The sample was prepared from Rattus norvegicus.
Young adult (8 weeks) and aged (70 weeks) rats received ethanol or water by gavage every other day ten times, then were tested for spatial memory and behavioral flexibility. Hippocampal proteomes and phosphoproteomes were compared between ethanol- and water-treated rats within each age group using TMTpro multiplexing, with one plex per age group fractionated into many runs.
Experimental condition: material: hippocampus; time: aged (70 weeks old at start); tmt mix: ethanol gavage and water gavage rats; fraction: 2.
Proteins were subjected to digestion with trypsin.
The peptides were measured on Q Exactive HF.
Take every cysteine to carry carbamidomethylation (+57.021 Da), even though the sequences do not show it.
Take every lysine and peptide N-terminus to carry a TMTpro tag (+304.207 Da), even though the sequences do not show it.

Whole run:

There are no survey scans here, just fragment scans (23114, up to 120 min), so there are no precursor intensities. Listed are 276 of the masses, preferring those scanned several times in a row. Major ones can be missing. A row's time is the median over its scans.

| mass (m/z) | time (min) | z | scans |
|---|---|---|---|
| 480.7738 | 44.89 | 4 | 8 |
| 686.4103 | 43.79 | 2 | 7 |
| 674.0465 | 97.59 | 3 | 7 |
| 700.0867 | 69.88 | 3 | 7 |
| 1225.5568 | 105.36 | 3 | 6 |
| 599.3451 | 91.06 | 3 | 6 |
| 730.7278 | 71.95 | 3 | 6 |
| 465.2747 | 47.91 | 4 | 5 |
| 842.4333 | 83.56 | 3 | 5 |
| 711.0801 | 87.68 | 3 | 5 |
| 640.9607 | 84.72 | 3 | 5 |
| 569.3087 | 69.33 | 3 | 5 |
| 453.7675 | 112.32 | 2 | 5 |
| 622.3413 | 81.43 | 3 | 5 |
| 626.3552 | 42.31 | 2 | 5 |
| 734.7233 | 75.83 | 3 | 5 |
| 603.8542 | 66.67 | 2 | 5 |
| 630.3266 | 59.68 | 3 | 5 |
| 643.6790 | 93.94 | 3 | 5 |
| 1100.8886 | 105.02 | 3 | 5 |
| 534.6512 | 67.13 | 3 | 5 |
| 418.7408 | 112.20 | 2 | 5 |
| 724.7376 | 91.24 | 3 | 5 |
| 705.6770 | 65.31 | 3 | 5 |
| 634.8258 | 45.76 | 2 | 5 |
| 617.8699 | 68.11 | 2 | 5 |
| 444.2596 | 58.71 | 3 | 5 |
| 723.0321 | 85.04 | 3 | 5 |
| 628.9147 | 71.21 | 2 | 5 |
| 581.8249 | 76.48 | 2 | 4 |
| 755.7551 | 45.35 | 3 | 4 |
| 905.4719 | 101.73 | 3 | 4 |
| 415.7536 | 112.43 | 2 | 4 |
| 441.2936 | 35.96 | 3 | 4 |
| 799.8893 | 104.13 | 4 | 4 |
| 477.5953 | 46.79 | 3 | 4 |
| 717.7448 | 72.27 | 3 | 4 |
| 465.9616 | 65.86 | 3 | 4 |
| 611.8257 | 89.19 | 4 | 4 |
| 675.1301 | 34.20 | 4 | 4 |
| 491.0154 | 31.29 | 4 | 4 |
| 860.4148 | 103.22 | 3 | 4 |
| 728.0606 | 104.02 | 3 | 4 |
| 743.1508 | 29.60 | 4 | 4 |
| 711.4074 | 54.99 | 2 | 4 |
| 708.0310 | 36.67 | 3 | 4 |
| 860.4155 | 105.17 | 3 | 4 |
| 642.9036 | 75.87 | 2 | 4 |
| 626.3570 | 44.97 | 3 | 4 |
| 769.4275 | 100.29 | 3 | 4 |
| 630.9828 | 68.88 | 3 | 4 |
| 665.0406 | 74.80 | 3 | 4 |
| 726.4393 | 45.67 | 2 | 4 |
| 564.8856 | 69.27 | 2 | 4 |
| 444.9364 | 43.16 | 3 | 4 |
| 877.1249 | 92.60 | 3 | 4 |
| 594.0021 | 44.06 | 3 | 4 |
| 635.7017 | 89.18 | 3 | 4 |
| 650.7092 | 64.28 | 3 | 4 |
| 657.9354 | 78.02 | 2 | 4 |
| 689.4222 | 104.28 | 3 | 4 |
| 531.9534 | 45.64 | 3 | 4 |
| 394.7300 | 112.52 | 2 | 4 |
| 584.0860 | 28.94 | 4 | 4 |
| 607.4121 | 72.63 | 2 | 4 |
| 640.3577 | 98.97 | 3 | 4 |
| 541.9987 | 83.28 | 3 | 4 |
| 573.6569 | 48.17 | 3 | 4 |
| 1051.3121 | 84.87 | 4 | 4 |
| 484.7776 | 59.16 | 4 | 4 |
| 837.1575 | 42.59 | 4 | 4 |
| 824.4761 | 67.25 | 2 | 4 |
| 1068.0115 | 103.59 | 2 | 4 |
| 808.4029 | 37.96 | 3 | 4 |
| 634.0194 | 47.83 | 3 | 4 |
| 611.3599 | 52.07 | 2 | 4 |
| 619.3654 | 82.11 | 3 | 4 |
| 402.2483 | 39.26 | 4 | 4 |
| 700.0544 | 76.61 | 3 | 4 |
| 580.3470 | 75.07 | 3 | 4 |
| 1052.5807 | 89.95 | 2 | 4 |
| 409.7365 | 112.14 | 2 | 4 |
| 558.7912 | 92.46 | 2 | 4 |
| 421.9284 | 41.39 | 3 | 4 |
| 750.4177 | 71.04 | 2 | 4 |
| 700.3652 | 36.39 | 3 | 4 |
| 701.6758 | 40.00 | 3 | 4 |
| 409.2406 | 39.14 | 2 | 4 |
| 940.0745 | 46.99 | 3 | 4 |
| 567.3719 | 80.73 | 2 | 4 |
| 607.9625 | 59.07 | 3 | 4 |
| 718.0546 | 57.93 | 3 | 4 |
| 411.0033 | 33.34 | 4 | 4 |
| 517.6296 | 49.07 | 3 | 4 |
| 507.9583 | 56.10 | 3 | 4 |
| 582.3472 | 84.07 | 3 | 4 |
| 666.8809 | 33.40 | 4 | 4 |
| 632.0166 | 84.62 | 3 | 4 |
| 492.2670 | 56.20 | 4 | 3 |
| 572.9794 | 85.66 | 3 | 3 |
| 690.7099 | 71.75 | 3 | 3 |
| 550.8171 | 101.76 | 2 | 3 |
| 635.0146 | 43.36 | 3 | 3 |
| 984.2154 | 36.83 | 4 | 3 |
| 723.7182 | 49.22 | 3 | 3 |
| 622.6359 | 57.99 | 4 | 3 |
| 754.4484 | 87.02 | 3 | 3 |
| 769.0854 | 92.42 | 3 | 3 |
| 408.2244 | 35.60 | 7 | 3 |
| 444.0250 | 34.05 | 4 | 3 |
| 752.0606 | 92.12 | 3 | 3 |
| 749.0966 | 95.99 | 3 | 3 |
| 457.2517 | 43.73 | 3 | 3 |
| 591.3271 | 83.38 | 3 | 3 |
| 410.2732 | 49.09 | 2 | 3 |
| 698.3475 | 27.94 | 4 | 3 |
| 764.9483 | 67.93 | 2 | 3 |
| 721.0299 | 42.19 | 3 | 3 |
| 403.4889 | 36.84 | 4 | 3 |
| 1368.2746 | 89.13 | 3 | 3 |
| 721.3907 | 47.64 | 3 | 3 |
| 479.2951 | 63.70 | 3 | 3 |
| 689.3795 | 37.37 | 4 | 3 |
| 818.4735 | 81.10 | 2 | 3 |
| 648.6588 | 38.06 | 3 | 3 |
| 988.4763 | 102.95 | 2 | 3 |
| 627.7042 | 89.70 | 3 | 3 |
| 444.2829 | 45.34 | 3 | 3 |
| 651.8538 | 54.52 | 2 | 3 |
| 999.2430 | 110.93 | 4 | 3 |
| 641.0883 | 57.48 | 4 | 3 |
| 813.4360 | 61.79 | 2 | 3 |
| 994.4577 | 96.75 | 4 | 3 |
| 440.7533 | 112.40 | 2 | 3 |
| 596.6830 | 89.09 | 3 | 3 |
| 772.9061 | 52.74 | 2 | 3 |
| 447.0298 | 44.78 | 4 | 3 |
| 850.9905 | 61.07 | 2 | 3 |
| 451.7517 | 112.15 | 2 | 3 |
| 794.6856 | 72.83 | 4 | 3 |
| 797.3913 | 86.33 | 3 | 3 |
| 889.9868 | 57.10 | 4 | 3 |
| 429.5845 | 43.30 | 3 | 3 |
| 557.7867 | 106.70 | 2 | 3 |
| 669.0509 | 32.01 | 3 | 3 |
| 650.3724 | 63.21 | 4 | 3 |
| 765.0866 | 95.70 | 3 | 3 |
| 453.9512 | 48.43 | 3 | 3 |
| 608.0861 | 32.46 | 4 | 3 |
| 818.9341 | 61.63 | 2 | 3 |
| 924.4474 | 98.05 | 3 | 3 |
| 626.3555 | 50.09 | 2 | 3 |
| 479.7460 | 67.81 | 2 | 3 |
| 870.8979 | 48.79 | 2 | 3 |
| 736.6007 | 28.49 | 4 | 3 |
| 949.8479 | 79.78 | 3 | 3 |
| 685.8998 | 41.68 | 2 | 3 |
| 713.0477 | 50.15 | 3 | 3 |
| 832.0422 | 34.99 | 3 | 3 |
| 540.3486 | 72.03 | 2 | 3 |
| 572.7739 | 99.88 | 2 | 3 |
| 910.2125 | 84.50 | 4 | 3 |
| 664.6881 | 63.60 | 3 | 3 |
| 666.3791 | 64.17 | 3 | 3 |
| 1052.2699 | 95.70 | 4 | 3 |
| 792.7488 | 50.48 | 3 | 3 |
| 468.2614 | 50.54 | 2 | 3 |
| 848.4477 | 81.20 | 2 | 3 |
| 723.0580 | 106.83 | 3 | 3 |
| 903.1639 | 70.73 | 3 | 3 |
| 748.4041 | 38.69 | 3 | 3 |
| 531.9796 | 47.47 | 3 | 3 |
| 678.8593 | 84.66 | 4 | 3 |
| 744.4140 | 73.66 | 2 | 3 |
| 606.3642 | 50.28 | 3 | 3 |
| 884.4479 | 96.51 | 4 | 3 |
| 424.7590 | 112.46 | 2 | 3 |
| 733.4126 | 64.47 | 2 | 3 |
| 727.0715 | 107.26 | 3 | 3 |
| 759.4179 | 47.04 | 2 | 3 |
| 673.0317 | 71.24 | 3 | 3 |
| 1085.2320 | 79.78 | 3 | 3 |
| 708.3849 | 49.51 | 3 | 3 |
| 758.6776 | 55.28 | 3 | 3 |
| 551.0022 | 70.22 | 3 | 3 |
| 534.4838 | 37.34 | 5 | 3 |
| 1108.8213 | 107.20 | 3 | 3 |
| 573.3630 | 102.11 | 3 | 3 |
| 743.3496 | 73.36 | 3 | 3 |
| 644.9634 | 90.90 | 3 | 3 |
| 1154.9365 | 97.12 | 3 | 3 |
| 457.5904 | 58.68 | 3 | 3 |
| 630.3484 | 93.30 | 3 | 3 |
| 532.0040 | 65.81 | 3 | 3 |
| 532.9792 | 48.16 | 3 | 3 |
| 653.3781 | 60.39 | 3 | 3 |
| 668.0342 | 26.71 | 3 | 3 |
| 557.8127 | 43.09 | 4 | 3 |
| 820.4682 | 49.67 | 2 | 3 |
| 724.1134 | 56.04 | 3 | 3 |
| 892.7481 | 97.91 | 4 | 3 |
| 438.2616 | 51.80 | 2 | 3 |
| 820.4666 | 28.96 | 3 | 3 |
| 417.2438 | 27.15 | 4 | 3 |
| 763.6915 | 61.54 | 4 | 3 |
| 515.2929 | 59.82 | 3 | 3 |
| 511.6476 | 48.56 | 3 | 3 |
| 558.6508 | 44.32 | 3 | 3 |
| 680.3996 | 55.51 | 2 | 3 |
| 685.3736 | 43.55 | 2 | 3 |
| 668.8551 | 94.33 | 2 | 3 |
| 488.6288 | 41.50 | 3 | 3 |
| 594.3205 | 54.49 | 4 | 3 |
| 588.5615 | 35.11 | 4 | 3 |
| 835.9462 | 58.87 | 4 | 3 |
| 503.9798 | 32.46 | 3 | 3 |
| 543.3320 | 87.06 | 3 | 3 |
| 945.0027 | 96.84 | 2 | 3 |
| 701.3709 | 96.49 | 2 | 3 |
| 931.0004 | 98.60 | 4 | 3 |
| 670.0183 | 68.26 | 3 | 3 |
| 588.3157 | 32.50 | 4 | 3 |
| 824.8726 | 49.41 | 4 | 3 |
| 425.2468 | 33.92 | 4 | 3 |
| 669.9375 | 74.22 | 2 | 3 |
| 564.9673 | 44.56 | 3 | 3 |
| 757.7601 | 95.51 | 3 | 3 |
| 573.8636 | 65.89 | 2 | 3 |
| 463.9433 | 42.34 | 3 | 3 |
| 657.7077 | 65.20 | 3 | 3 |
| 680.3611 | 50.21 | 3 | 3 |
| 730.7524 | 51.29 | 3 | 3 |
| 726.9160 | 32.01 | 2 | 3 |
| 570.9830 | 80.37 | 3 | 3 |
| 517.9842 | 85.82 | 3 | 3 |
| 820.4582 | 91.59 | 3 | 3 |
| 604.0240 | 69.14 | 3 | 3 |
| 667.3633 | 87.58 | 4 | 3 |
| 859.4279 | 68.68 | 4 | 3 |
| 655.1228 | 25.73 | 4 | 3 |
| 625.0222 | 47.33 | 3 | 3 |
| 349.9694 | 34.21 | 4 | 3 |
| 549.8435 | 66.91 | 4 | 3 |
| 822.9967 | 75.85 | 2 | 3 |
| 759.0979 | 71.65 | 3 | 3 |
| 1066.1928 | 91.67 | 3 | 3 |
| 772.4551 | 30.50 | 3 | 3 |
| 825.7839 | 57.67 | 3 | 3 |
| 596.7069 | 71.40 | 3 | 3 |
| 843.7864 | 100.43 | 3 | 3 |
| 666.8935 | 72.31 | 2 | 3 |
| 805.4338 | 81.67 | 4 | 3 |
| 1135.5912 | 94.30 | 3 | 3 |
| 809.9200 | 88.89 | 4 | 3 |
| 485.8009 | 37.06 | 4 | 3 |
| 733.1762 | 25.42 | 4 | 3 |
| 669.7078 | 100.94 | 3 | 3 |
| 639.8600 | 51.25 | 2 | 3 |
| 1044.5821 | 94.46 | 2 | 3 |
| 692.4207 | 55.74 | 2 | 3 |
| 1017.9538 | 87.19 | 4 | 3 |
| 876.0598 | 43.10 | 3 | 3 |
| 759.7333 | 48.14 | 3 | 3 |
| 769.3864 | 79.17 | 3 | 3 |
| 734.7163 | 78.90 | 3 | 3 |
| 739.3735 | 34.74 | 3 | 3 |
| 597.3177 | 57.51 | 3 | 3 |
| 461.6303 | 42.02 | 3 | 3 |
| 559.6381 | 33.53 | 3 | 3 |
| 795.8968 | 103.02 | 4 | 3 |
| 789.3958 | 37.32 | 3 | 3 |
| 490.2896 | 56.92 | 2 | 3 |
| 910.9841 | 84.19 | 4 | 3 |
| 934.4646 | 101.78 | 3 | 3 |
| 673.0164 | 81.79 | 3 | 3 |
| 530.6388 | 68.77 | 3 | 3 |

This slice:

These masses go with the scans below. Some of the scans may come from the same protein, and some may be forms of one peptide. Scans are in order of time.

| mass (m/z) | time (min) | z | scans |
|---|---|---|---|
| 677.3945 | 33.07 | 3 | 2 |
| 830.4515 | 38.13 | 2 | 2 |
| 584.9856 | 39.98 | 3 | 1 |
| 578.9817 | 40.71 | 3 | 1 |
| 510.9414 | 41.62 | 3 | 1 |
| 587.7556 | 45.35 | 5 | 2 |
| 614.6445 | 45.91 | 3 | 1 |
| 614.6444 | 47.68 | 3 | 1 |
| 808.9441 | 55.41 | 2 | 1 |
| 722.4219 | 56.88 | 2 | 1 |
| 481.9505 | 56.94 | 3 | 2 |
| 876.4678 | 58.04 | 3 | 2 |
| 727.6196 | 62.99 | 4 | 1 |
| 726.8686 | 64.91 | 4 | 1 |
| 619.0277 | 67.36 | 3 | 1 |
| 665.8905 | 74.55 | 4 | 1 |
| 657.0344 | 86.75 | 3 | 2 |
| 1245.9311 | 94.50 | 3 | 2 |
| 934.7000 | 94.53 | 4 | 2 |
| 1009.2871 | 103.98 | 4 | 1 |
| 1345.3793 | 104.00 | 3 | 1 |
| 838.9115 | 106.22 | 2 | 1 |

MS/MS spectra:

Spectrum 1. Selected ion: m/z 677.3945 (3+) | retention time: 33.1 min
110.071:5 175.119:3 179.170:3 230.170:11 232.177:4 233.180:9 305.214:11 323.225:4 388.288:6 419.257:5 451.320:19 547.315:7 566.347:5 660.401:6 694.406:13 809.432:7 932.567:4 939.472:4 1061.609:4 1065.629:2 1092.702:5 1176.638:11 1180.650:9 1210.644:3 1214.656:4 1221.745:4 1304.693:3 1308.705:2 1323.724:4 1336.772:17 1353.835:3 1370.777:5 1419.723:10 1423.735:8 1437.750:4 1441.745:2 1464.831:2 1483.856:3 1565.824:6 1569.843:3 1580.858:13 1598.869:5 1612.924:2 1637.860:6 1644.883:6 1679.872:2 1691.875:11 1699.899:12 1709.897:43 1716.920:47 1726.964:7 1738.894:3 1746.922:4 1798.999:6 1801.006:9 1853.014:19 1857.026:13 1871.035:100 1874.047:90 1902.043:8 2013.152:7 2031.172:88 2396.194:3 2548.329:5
Peak annotations: y_1 = 451.320, y_2 = 566.347, y_3 = 694.406, y_4 = 809.432, y_6 = 1370.777, y_7 = 1483.856, b_1 = 419.257, b_2 = 547.315, b_3 = 660.401, b_4 = 1092.702, b_5 = 1221.745, b_6 = 1336.772, b_7 = 1464.831, tag ion = 305.214
Putative peptide: NQLKEDQDK - 0.90

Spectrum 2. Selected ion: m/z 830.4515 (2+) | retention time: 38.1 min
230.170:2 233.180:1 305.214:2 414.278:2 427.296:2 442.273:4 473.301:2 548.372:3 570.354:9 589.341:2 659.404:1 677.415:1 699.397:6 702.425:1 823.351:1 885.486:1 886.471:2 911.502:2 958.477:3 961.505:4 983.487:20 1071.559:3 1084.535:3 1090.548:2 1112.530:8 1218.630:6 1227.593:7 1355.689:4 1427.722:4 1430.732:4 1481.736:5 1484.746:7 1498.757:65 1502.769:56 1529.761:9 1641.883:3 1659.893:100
Peak annotations: y_2 = 548.372, y_3 = 677.415, y_6 = 958.477, y_7 = 1071.559, y_8 = 1218.630, b_1 = 442.273, b_2 = 589.341, b_3 = 702.425, b_6 = 983.487, b_7 = 1112.530, y_3-H2O = 659.404, a_1 = 414.278, a_7 = 1084.535, precursor = 1659.893, tag ion = 305.214
Putative peptide: HFISGDEPK + a sodium ion in place of a proton (+21.982 Da) (site open) - 0.40

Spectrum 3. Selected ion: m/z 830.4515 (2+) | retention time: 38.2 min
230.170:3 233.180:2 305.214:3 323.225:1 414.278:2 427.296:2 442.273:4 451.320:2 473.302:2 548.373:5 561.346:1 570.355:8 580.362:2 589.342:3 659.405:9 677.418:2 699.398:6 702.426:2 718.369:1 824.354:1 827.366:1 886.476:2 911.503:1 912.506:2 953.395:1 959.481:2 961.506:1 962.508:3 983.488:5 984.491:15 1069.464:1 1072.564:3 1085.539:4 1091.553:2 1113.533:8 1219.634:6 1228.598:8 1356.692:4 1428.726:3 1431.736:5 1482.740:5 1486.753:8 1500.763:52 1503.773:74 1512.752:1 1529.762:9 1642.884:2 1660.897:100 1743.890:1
Peak annotations: y_1 = 451.320, y_2 = 548.373, y_3 = 677.418, b_1 = 442.273, b_2 = 589.342, b_3 = 702.426, b_6 = 983.488, y_3-H2O = 659.405, a_1 = 414.278, a_2 = 561.346, tag ion = 305.214
Putative peptide: HFISGDEPK, carrying a sodium ion in place of a proton (+21.982 Da) at an undetermined site - 0.40

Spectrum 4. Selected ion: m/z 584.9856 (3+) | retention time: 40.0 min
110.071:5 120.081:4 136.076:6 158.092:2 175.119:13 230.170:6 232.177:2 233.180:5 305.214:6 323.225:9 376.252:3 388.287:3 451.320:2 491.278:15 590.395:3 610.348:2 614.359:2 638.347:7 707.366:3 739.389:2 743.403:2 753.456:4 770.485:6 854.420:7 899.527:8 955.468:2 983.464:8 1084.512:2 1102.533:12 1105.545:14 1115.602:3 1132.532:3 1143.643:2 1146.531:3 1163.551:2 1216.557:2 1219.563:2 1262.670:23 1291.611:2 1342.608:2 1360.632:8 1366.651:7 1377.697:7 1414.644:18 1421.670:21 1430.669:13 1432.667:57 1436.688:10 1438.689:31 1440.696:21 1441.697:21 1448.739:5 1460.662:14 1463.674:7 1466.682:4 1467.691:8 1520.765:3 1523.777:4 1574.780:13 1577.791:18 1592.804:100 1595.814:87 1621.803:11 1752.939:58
Peak annotations: y_1 = 175.119, y_3 = 770.485, y_4 = 899.527, y_6 = 1115.602, y_7 = 1262.670, y_8 = 1377.697, b_1 = 376.252, b_2 = 491.278, b_3 = 638.347, b_5 = 854.420, b_6 = 983.464, b_7 = 1146.531, y_1-NH3 = 158.092, y_2-NH3 = 590.395, y_3-NH3 = 753.456, b_4-H2O = 707.366, a_3 = 610.348, a_6 = 955.468, precursor = 1752.939, imm(F) = 120.081, imm(Y) = 136.076, tag ion = 305.214
Putative peptide: ADFSEEYKR - 0.99

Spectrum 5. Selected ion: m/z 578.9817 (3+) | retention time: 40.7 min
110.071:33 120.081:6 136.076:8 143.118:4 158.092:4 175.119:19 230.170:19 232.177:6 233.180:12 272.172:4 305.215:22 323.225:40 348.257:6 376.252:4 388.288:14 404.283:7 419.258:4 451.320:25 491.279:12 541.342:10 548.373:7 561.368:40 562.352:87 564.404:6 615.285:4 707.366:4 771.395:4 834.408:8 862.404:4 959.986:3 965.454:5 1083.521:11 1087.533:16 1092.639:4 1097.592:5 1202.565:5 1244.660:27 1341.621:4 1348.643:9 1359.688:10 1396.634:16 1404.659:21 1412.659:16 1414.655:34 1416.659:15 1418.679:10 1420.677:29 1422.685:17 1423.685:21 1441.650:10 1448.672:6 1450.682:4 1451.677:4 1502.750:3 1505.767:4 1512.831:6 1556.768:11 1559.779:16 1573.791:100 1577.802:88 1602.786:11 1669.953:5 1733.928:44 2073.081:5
Peak annotations: y_1 = 175.119, y_6 = 1097.592, y_7 = 1244.660, y_8 = 1359.688, b_1 = 376.252, b_2 = 491.279, b_4 = 707.366, b_6 = 965.454, y_1-NH3 = 158.092, a_1 = 348.257, imm(F) = 120.081, imm(Y) = 136.076, tag ion = 305.215
Putative peptide: ADFS[Dehydrated]EEYKR - 0.15; ADFSE[Dehydrated]EYKR - 0.10; ADFSEE[Dehydrated]YKR - 0.10

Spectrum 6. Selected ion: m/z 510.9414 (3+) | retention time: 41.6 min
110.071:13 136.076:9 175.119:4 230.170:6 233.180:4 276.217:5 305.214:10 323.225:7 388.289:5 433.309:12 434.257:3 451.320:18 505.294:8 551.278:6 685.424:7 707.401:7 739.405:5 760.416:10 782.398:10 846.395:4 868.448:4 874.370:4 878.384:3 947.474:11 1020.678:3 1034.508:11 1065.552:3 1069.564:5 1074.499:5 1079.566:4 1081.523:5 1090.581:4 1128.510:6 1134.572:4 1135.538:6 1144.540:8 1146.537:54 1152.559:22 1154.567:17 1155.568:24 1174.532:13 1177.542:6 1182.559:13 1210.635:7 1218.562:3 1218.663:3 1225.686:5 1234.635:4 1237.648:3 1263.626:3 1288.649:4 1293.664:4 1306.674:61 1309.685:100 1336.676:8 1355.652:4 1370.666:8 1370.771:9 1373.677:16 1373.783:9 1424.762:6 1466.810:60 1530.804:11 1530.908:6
Peak annotations: no ion series assigned
Putative peptide: none found

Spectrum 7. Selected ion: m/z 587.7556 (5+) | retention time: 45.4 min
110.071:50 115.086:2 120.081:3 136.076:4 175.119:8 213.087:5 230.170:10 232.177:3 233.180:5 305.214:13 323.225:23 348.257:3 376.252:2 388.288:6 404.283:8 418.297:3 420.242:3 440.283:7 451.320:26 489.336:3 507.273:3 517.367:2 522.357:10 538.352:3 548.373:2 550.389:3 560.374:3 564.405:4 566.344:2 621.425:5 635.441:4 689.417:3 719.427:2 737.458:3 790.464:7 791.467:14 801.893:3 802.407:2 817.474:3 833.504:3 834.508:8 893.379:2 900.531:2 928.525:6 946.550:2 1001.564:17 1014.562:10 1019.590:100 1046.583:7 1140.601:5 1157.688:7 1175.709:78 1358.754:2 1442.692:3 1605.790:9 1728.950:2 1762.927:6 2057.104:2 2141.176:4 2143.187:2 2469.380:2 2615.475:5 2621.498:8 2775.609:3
Peak annotations: no ion series assigned
Putative peptide: no confident match

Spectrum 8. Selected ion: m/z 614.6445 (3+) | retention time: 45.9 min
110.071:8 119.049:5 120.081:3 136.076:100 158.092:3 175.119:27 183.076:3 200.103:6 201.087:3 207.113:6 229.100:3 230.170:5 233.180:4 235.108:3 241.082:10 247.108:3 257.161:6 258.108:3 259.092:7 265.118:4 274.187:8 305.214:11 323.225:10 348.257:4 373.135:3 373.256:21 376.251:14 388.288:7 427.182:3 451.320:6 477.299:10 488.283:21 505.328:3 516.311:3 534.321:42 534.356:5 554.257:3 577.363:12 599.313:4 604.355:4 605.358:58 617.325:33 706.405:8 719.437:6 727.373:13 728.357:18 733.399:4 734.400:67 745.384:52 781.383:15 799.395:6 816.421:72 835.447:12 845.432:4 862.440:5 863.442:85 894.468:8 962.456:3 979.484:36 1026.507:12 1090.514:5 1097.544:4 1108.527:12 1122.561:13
Peak annotations: y_1 = 175.119, y_2 = 274.187, y_3 = 373.256, y_4 = 488.283, y_5 = 617.325, y_6 = 745.384, y_7 = 816.421, y_8 = 979.484, y_9 = 1108.527, b_1 = 376.251, b_2 = 477.299, b_3 = 534.321, b_4 = 605.358, b_5 = 734.400, b_6 = 863.442, b_7 = 1026.507, b_8 = 1097.544, y_1-NH3 = 158.092, y_2-NH3 = 257.161, y_5-H2O = 599.313, y_6-H2O = 727.373, y_6-NH3 = 728.357, y_7-NH3 = 799.395, y_8-NH3 = 962.456, y_9-H2O = 1090.514, b_3-H2O = 516.311, b_6-H2O = 845.432, a_1 = 348.257, a_4 = 577.363, a_5 = 706.405, a_6 = 835.447, internal AE-H2O = 183.076, internal AQ = 200.103, internal AE = 201.087, internal YA-CO = 207.113, internal YA = 235.108, internal EE-H2O = 241.082, internal QQ[Deamidated] = 258.108, internal EE = 259.092, internal QQ[Deamidated]D = 373.135, imm(Y) = 136.076, tag ion = 305.214
Putative peptide: ATGAEEYAQQ[Deamidated]DVVR - 0.98

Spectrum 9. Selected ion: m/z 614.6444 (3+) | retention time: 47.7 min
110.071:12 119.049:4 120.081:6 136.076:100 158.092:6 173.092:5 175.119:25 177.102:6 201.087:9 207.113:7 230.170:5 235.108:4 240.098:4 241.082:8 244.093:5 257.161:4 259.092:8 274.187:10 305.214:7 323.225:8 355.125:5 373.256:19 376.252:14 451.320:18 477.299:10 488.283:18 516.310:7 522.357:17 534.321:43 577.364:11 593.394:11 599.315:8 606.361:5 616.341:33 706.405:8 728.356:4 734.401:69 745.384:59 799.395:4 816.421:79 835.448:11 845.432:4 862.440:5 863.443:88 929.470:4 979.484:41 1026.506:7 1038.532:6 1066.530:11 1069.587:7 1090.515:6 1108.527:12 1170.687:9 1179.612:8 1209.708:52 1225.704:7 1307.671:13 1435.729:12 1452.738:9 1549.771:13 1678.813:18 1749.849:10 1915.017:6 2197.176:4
Same precursor as scan 8, but 2 min later. A modification may sit on another residue here, which would move the fragments between the two sites. The peaks in common include scan 8's y_1, y_2, y_3, y_4, y_6, y_7, y_8 and y_9.
Peak annotations: y_1 = 175.119, y_2 = 274.187, y_3 = 373.256, y_4 = 488.283, y_5 = 616.341, y_6 = 745.384, y_7 = 816.421, y_8 = 979.484, y_9 = 1108.527, b_1 = 376.252, b_2 = 477.299, b_3 = 534.321, b_5 = 734.401, b_6 = 863.443, b_7 = 1026.506, y_1-NH3 = 158.092, y_2-NH3 = 257.161, y_5-NH3 = 599.315, y_6-NH3 = 728.356, y_7-NH3 = 799.395, y_9-H2O = 1090.515, b_3-H2O = 516.310, b_6-H2O = 845.432, a_5 = 706.405, a_6 = 835.448, internal AE-CO = 173.092, internal AE = 201.087, internal YA-CO = 207.113, internal YA = 235.108, internal EE-H2O = 241.082, internal QD = 244.093, internal EE = 259.092, imm(Y) = 136.076, tag ion = 305.214
Putative peptide: ATGAEEYAQ[Deamidated]QDVVR - 0.95

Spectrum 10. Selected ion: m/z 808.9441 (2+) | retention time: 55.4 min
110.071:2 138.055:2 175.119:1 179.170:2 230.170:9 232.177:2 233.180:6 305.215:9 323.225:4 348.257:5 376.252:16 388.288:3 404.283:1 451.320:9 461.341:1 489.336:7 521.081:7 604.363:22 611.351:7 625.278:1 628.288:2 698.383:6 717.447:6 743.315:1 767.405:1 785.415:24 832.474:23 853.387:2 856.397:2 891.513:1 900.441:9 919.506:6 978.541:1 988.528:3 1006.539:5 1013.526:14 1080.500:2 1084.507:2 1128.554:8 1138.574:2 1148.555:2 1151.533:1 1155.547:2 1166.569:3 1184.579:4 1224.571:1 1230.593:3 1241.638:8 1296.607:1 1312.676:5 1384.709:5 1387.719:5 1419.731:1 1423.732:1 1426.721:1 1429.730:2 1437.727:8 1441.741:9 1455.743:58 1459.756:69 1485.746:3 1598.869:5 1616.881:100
Peak annotations: y_1 = 451.320, y_2 = 611.351, y_3 = 698.383, y_4 = 785.415, y_5 = 900.441, y_6 = 1013.526, y_7 = 1128.554, y_8 = 1241.638, b_1 = 376.252, b_2 = 489.336, b_3 = 604.363, b_4 = 717.447, b_5 = 832.474, b_6 = 919.506, b_7 = 1006.539, b_8 = 1166.569, y_4-H2O = 767.405, b_7-H2O = 988.528, b_8-H2O = 1148.555, a_1 = 348.257, a_2 = 461.341, a_6 = 891.513, a_7 = 978.541, a_8 = 1138.574, precursor = 1616.881, tag ion = 305.215
Putative peptide: ALDLDSSCK - 0.99

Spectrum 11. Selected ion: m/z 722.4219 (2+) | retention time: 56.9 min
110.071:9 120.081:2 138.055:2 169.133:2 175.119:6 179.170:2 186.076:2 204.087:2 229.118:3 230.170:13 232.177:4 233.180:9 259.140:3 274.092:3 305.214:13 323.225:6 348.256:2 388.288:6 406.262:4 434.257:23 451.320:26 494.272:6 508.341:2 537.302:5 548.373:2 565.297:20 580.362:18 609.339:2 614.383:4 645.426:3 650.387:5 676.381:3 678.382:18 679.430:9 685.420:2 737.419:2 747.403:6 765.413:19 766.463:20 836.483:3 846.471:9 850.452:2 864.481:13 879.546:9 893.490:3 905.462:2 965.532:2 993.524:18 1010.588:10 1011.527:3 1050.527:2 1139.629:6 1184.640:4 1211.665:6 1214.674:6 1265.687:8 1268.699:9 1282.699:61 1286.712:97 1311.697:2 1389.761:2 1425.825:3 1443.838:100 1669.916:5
Peak annotations: y_1 = 451.320, y_2 = 580.362, y_3 = 679.430, y_4 = 766.463, y_5 = 879.546, y_6 = 1010.588, b_1 = 434.257, b_2 = 565.297, b_3 = 678.382, b_4 = 765.413, b_5 = 864.481, b_6 = 993.524, b_4-H2O = 747.403, b_5-H2O = 846.471, a_1 = 406.262, a_2 = 537.302, a_3 = 650.387, a_4 = 737.419, a_5 = 836.483, a_6 = 965.532, precursor = 1443.838, tag ion = 305.214
Putative peptide: EMLSVEK - 0.99

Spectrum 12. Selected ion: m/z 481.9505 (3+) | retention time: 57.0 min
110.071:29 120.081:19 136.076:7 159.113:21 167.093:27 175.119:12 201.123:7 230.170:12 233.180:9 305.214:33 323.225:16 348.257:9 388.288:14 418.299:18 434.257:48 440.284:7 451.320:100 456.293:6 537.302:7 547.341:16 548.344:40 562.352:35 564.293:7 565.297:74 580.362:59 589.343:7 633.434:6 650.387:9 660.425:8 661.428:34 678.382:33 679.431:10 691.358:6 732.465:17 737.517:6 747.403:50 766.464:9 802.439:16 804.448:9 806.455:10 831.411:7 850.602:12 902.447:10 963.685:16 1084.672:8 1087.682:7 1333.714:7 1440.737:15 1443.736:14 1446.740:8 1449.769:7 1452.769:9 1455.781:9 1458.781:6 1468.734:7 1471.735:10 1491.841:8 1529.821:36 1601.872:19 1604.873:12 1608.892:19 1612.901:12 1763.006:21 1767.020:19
Same neutral mass as scan 11, in a different charge state and at about the same time. Recurring here: scan 11's b_1, b_2, b_3, y_1, y_2, y_3 and y_4.
Peak annotations: y_1 = 451.320, y_2 = 580.362, y_3 = 679.431, y_4 = 766.464, b_1 = 434.257, b_2 = 565.297, b_3 = 678.382, y_2-H2O = 562.352, b_4-H2O = 747.403, a_2 = 537.302, a_3 = 650.387, internal LS = 201.123, tag ion = 305.214
Putative peptide: EMLSVEK - 0.99

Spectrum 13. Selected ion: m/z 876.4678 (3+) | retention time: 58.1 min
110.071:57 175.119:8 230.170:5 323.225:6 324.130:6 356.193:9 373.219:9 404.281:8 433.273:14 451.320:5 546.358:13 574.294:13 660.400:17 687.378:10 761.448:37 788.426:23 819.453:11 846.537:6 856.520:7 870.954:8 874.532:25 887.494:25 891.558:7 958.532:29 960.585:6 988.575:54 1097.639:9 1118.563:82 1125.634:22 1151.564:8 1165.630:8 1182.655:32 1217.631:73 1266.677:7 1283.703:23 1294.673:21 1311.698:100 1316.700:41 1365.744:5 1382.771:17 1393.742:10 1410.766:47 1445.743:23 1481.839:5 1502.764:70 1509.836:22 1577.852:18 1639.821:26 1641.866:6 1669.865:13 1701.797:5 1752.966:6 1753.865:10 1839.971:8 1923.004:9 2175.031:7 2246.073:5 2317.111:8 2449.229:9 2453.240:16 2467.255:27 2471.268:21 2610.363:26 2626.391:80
Peak annotations: y_1 = 175.119, y_3 = 373.219, y_5 = 574.294, y_6 = 687.378, y_7 = 788.426, y_8 = 887.494, y_9 = 958.532, y_10 = 1118.563, y_11 = 1217.631, y_12 = 1316.700, y_13 = 1445.743, y_14 = 1502.764, y_15 = 1639.821, y_16 = 1753.865, b_1 = 433.273, b_2 = 546.358, b_3 = 660.400, b_4 = 761.448, b_5 = 874.532, b_6 = 988.575, b_7 = 1125.634, b_8 = 1182.655, b_9 = 1311.698, b_10 = 1410.766, b_11 = 1509.836, b_12 = 1669.865, b_13^2+ = 870.954, b_14 = 1839.971, y_3-NH3 = 356.193, b_5-H2O = 856.520, b_8-NH3 = 1165.630, b_9-NH3 = 1294.673, b_10-NH3 = 1393.742, b_15-H2O = 1923.004, a_5 = 846.537, a_6 = 960.585, a_7 = 1097.639, a_9 = 1283.703, a_10 = 1382.771, a_11 = 1481.839, a_12 = 1641.866, internal HGE = 324.130, imm(H) = 110.071
Putative peptide: QINTLNHGEVVCAVTISNPTR - 0.99

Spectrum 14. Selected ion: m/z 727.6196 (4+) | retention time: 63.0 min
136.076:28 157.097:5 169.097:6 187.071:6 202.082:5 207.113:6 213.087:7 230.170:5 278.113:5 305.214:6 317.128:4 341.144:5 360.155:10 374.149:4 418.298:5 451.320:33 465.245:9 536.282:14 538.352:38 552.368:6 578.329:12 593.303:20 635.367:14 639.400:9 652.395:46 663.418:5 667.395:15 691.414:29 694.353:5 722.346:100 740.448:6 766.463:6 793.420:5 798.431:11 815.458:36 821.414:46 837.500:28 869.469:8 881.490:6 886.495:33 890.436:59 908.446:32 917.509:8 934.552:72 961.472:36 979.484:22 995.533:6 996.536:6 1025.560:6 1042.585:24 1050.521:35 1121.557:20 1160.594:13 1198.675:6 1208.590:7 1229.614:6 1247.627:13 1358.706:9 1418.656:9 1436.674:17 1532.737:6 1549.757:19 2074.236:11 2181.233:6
Peak annotations: y_1 = 451.320, y_2 = 538.352, y_3 = 652.395, y_4 = 815.458, y_5 = 886.495, y_7 = 1042.585, y_9 = 1198.675, y_10 = 1358.706, y_12^2+ = 793.420, b_1 = 465.245, b_2 = 536.282, b_3 = 593.303, b_4 = 722.346, b_5 = 821.414, b_6 = 908.446, b_7 = 979.484, b_8 = 1050.521, b_9 = 1121.557, b_10 = 1208.590, b_12 = 1436.674, b_13 = 1549.757, y_3-NH3 = 635.367, y_4-NH3 = 798.431, y_5-NH3 = 869.469, y_7-NH3 = 1025.560, b_6-H2O = 890.436, b_7-H2O = 961.472, b_12-H2O = 1418.656, b_13-NH3 = 1532.737, a_4 = 694.353, internal GV = 157.097, internal GE = 187.071, internal SN = 202.082, internal YN = 278.113, internal CGV = 317.128, internal CGVG = 374.149, imm(Y) = 136.076, tag ion = 305.214
Putative peptide: CAGEVSAAASNNICGVGVAYNSK - 0.99

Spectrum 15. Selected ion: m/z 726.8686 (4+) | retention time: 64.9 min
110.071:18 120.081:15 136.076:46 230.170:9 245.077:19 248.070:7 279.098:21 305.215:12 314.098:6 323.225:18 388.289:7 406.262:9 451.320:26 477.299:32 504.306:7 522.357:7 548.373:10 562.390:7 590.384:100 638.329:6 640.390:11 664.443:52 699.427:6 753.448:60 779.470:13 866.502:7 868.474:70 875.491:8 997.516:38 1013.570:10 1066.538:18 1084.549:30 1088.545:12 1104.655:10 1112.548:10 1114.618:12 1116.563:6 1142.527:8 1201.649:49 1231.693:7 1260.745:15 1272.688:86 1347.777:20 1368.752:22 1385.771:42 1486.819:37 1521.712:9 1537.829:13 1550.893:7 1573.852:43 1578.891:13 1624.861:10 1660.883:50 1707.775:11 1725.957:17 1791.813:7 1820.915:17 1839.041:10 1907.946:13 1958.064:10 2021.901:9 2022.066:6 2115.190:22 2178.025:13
Peak annotations: y_1 = 451.320, y_3 = 664.443, y_4 = 779.470, y_5 = 866.502, y_6 = 1013.570, y_7 = 1114.618, y_8 = 1201.649, y_9 = 1272.688, y_10 = 1385.771, y_11 = 1486.819, y_12 = 1573.852, y_13 = 1660.883, y_14 = 1820.915, y_15 = 1907.946, b_1 = 406.262, b_2 = 477.299, b_3 = 590.384, b_4 = 753.448, b_5 = 868.474, b_6 = 997.516, b_7 = 1084.549, y_10-NH3 = 1368.752, b_7-H2O = 1066.538, a_3 = 562.390, internal DE = 245.077, internal SC = 248.070, internal YD = 279.098, imm(F) = 120.081, imm(Y) = 136.076, tag ion = 305.215
Putative peptide: TALYDESCSSTLASTFSN[Deamidated]GRK - 0.99

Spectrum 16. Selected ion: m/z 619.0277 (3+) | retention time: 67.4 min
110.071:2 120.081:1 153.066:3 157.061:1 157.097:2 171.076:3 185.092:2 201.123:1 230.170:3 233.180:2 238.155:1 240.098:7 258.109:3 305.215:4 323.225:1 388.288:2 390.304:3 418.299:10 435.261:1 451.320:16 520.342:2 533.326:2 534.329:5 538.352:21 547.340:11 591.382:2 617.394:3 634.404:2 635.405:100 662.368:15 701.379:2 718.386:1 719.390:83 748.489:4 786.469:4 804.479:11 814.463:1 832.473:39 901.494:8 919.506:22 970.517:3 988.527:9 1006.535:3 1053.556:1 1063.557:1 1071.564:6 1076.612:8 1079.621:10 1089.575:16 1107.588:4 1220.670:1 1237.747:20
Peak annotations: y_1 = 451.320, y_2 = 538.352, y_3 = 635.405, y_4 = 748.489, b_1 = 418.299, b_2 = 547.340, b_3 = 662.368, b_4 = 719.390, b_5 = 832.473, b_6 = 919.506, b_7 = 1006.535, b_8 = 1107.588, b_9 = 1220.670, y_2-H2O = 520.342, y_3-H2O = 617.394, b_4-H2O = 701.379, b_5-H2O = 814.463, b_6-H2O = 901.494, b_7-H2O = 988.527, b_8-H2O = 1089.575, a_1 = 390.304, a_5 = 804.479, internal PS-CO = 157.097, internal PS = 185.092, internal IS = 201.123, tag ion = 305.215
Putative peptide: IEDGISSTLPSK - 0.99

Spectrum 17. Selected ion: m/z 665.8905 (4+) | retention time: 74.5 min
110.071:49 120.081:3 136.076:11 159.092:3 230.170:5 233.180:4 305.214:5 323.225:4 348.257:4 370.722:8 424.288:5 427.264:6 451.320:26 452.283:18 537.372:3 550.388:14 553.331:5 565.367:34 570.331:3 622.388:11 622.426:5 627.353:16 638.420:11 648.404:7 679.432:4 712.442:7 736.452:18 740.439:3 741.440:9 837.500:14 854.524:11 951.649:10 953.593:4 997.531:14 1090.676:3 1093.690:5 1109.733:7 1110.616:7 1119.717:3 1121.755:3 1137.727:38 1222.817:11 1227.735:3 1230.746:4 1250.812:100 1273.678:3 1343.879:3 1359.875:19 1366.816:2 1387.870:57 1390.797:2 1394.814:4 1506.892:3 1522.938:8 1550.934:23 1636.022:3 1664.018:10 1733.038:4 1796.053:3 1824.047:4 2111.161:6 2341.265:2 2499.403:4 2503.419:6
Peak annotations: y_1 = 451.320, y_2 = 550.388, y_3 = 679.432, y_4 = 736.452, y_5 = 837.500, y_6 = 997.531, y_7 = 1110.616, y_8 = 1273.678, b_3 = 951.649, b_4 = 1137.727, b_5 = 1250.812, b_6 = 1387.870, b_7 = 1550.934, b_8 = 1664.018, b_9 = 1824.047, b_12 = 2111.161, b_4-H2O = 1119.717, a_4 = 1109.733, a_5 = 1222.817, a_6 = 1359.875, a_7 = 1522.938, a_8 = 1636.022, a_9 = 1796.053, imm(H) = 110.071, imm(Y) = 136.076, imm(W) = 159.092, tag ion = 305.214
Putative peptide: KLTWLHYLCTGEVK - 0.99

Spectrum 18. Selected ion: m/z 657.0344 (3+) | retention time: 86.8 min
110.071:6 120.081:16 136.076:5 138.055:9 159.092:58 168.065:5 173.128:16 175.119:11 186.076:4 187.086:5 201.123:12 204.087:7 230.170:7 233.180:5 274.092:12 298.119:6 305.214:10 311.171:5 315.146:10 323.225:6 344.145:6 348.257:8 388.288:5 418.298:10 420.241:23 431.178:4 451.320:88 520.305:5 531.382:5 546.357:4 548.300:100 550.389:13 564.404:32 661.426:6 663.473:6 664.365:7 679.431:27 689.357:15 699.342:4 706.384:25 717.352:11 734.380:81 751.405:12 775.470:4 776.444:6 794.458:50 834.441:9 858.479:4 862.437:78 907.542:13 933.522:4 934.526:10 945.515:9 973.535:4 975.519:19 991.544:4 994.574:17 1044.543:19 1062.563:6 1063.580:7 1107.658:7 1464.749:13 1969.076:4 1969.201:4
Peak annotations: y_1 = 451.320, y_2 = 564.404, y_3 = 679.431, y_4 = 794.458, y_5 = 907.542, y_6 = 994.574, y_7 = 1107.658, b_1 = 420.241, b_2 = 548.300, b_3 = 734.380, b_4 = 862.437, b_5 = 975.519, b_6 = 1062.563, y_3-H2O = 661.426, y_4-H2O = 776.444, b_3-NH3 = 717.352, b_6-H2O = 1044.543, a_2 = 520.305, a_3 = 706.384, a_4 = 834.441, precursor = 1969.076, internal LS-CO = 173.128, internal LS = 201.123, internal QW = 315.146, internal LDD = 344.145, internal SLDD = 431.178, imm(W) = 159.092, tag ion = 305.214
Putative peptide: N[Deamidated]QWQLSLDDLK - 0.99

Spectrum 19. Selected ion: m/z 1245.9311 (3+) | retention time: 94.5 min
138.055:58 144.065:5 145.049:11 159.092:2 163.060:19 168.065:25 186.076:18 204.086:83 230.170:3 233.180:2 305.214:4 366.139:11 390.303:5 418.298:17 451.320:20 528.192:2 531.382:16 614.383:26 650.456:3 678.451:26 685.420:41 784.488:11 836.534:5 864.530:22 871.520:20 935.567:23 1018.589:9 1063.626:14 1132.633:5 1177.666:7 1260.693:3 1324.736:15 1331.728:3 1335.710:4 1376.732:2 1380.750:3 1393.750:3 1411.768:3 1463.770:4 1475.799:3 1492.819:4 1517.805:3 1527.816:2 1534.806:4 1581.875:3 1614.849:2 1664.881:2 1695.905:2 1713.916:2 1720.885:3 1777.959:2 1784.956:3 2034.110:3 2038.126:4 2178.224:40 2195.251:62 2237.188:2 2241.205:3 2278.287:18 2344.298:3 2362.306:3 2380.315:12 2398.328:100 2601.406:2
Peak annotations: y_1 = 451.320, y_2 = 614.383, y_3 = 685.420, y_4 = 784.488, y_5 = 871.520, y_6 = 1018.589, y_7 = 1132.633, y_8 = 1260.693, y_9 = 1331.728, y_10 = 1517.805, y_11 = 1664.881, y_12 = 1777.959, b_1 = 418.298, b_2 = 531.382, b_3 = 678.451, b_4 = 864.530, b_5 = 935.567, b_6 = 1063.626, b_7 = 1177.666, b_8 = 1324.736, b_9 = 1411.768, b_11 = 1581.875, b_9-H2O = 1393.750, b_10-H2O = 1492.819, a_1 = 390.303, a_3 = 650.456, a_4 = 836.534, HexNAc fragment oxonium = 138.055, HexNAc fragment oxonium = 144.065, HexNAc-2H2O oxonium = 168.065, HexNAc-H2O oxonium = 186.076, HexNAc oxonium = 204.086, HexHexNAc oxonium = 366.139, Hex2HexNAc oxonium = 528.192, Y0 = 2195.251, Y1 = 2398.328, Y2 = 2601.406, imm(W) = 159.092, tag ion = 305.214
Putative peptide: ILFWAQN[Glycan:HexNAc2Hex7]FSVAYK - 0.90

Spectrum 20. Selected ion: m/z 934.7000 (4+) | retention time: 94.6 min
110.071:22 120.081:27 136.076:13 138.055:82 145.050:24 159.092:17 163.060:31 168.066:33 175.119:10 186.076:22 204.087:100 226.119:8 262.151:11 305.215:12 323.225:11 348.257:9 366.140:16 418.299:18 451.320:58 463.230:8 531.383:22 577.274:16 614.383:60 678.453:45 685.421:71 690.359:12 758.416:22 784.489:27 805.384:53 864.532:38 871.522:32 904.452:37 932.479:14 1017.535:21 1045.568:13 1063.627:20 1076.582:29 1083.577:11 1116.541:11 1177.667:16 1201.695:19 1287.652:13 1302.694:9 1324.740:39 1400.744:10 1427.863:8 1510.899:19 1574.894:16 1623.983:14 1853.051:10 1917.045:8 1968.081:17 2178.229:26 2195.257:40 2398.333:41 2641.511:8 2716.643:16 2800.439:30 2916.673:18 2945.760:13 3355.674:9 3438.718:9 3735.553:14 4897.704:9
Peak annotations: y_1 = 451.320, y_2 = 614.383, y_3 = 685.421, y_4 = 784.489, y_5 = 871.522, b_1 = 418.299, b_2 = 531.383, b_3 = 678.453, b_4 = 864.532, b_6 = 1063.627, b_7 = 1177.667, b_8 = 1324.740, HexNAc fragment oxonium = 138.055, HexNAc-2H2O oxonium = 168.066, HexNAc-H2O oxonium = 186.076, HexNAc oxonium = 204.087, HexHexNAc oxonium = 366.140, Y0 = 2195.257, Y1 = 2398.333, imm(F) = 120.081, imm(Y) = 136.076, imm(W) = 159.092, tag ion = 305.215
Putative peptide: ILFWAQN[Glycan:HexNAc2Hex7]FSVAYK - 0.90

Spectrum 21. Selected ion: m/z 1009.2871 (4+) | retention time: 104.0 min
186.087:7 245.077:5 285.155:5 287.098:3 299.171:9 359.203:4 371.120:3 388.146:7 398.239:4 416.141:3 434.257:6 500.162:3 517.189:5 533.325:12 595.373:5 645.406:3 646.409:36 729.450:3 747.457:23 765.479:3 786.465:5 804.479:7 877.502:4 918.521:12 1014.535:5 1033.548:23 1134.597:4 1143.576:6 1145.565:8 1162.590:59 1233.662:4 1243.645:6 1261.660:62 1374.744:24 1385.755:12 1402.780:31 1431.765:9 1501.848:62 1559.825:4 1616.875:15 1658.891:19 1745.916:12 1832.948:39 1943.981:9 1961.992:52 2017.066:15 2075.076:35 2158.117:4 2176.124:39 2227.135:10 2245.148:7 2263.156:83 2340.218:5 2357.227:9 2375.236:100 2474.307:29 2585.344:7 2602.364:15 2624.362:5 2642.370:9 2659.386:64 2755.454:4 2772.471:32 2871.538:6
Peak annotations: y_3 = 359.203, y_7 = 786.465, y_13 = 1402.780, y_14 = 1501.848, y_15 = 1616.875, y_16 = 1745.916, y_17 = 1832.948, y_18 = 1961.992, y_19 = 2075.076, y_20 = 2176.124, y_21 = 2263.156, b_1 = 434.257, b_2 = 533.325, b_3 = 646.409, b_4 = 747.457, b_5 = 804.479, b_6 = 918.521, b_7 = 1033.548, b_8 = 1162.590, b_9 = 1261.660, b_10 = 1374.744, b_11 = 1431.765, b_12 = 1559.825, b_13 = 1658.891, y_13-NH3 = 1385.755, y_18-H2O = 1943.981, y_20-H2O = 2158.117, y_21-H2O = 2245.148, y_24-H2O = 2585.344, y_25-H2O = 2642.370, y_26-H2O = 2755.454, b_4-H2O = 729.450, b_8-NH3 = 1145.565, b_9-H2O = 1243.645, a_8 = 1134.597, a_9 = 1233.662, internal GQ = 186.087, internal DE = 245.077, internal GQV = 285.155, internal GND = 287.098, internal IGQ = 299.171, internal TGND = 388.146, internal VIGQ = 398.239, internal GNDE = 416.141
Putative peptide: EVLTGNDEVIGQVLSTLESEDVPYTAALTAVRPSR - 0.99

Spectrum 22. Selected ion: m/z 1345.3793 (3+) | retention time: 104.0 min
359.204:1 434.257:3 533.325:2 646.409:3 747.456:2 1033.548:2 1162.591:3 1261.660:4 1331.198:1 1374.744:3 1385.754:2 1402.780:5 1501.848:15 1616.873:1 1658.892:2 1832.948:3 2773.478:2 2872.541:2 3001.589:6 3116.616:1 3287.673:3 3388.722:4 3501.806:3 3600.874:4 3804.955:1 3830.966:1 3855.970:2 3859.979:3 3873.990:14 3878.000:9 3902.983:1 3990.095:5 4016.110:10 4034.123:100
The same neutral mass as scan 21, in a different charge state and at about the same time. The peaks in common include scan 21's b_9, b_10, b_13, y_3, y_13, y_14, y_15 and y_17.
Peak annotations: y_3 = 359.204, y_13 = 1402.780, y_14 = 1501.848, y_15 = 1616.873, y_17 = 1832.948, y_26 = 2773.478, y_27 = 2872.541, y_28 = 3001.589, y_29 = 3116.616, y_31 = 3287.673, y_32 = 3388.722, y_33 = 3501.806, y_34 = 3600.874, b_1 = 434.257, b_2 = 533.325, b_3 = 646.409, b_4 = 747.456, b_7 = 1033.548, b_8 = 1162.591, b_9 = 1261.660, b_10 = 1374.744, b_13 = 1658.892, y_13-NH3 = 1385.754, precursor = 4034.123
Putative peptide: EVLTGNDEVIGQVLSTLESEDVPYTAALTAVRPSR - 0.90

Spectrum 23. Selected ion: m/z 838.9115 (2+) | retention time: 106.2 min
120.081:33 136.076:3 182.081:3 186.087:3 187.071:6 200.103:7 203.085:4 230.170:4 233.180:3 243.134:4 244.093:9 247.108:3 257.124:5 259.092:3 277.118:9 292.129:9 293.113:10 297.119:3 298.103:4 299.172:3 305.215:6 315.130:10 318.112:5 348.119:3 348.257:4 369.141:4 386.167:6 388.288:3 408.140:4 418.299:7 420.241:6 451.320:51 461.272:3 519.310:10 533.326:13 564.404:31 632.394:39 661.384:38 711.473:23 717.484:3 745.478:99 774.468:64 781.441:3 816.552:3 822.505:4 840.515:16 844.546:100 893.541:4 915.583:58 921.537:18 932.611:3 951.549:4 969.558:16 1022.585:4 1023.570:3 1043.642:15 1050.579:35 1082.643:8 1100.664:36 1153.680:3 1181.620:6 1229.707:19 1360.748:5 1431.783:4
Peak annotations: y_1 = 182.081, b_1 = 418.299, b_2 = 533.326, b_3 = 661.384, b_4 = 774.468, b_5 = 921.537, b_6 = 1050.579, b_7 = 1181.620, y_2-H2O = 292.129, y_2-NH3 = 293.113, y_3-NH3 = 408.140, a_5 = 893.541, a_6 = 1022.585, internal ADQ = 315.130, internal MAD = 318.112, imm(F) = 120.081, imm(Y) = 136.076, tag ion = 305.215
Putative peptide: LDQLFEMADQY - 0.99

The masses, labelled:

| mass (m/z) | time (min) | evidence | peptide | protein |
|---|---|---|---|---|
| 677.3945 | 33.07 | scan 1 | NQLKEDQDK | Smc1a |
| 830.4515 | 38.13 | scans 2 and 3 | HFISGDEPK + a sodium ion in place of a proton (+21.982 Da) (site open) (only a guess) | Cnp, if the peptide is right |
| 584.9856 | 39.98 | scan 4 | ADFSEEYKR | Cnp |
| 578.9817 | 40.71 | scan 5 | ADFS[Dehydrated]EEYKR (only a guess) | Cnp, if the peptide is right |
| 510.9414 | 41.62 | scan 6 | unknown | - |
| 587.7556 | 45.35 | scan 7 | unknown | - |
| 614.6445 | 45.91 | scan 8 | ATGAEEYAQQ[Deamidated]DVVR | Cnp |
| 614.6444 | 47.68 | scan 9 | ATGAEEYAQ[Deamidated]QDVVR | Cnp |
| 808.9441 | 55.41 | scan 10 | ALDLDSSCK | Stip1 |
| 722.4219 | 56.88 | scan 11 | EMLSVEK | Smc1a |
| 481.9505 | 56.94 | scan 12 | EMLSVEK | Smc1a |
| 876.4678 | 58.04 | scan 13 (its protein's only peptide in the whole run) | QINTLNHGEVVCAVTISNPTR | Tle4 (rests on one peptide) |
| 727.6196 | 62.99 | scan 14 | CAGEVSAAASNNICGVGVAYNSK | Pcsk2 |
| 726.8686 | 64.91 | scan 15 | TALYDESCSSTLASTFSN[Deamidated]GRK | Pcsk2 |
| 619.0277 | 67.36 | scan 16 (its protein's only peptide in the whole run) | IEDGISSTLPSK | Luzp1 (rests on one peptide) |
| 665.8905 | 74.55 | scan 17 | KLTWLHYLCTGEVK | Cul2 |
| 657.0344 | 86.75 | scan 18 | N[Deamidated]QWQLSLDDLK | Cnp |
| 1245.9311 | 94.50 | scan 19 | ILFWAQN[Glycan:HexNAc2Hex7]FSVAYK | Atp6ap1 |
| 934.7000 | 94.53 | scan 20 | ILFWAQN[Glycan:HexNAc2Hex7]FSVAYK | Atp6ap1 |
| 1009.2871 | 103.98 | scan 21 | EVLTGNDEVIGQVLSTLESEDVPYTAALTAVRPSR | Atp6ap1 |
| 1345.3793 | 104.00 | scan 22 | EVLTGNDEVIGQVLSTLESEDVPYTAALTAVRPSR | Atp6ap1 |
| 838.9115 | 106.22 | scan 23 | LDQLFEMADQY | Cnp |

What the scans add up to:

- Scans 1, 11 and 12: 2 peptides of Structural maintenance of chromosomes protein 1A (Smc1a, Q9Z1M9). These scans cover residues 339-345 and 826-834 of its 1233 residues.
- Scans 4, 8, 9, 18 and 23: 4 peptides of 2',3'-cyclic-nucleotide 3'-phosphodiesterase (Cnp, P13233). These scans cover residues 94-102, 130-140, 164-174 and 261-274 of its 420 residues. Scans 2, 3 and 5 may belong here too.
- Scans 14 and 15: 2 peptides of Neuroendocrine convertase 2 (Pcsk2, P28841). These scans cover residues 211-233 and 339-359 of its 637 residues.
- Scans 19, 20, 21 and 22: 2 peptides of V-type proton ATPase subunit S1 (Atp6ap1, O54715). These scans cover residues 188-222 and 261-273 of its 463 residues.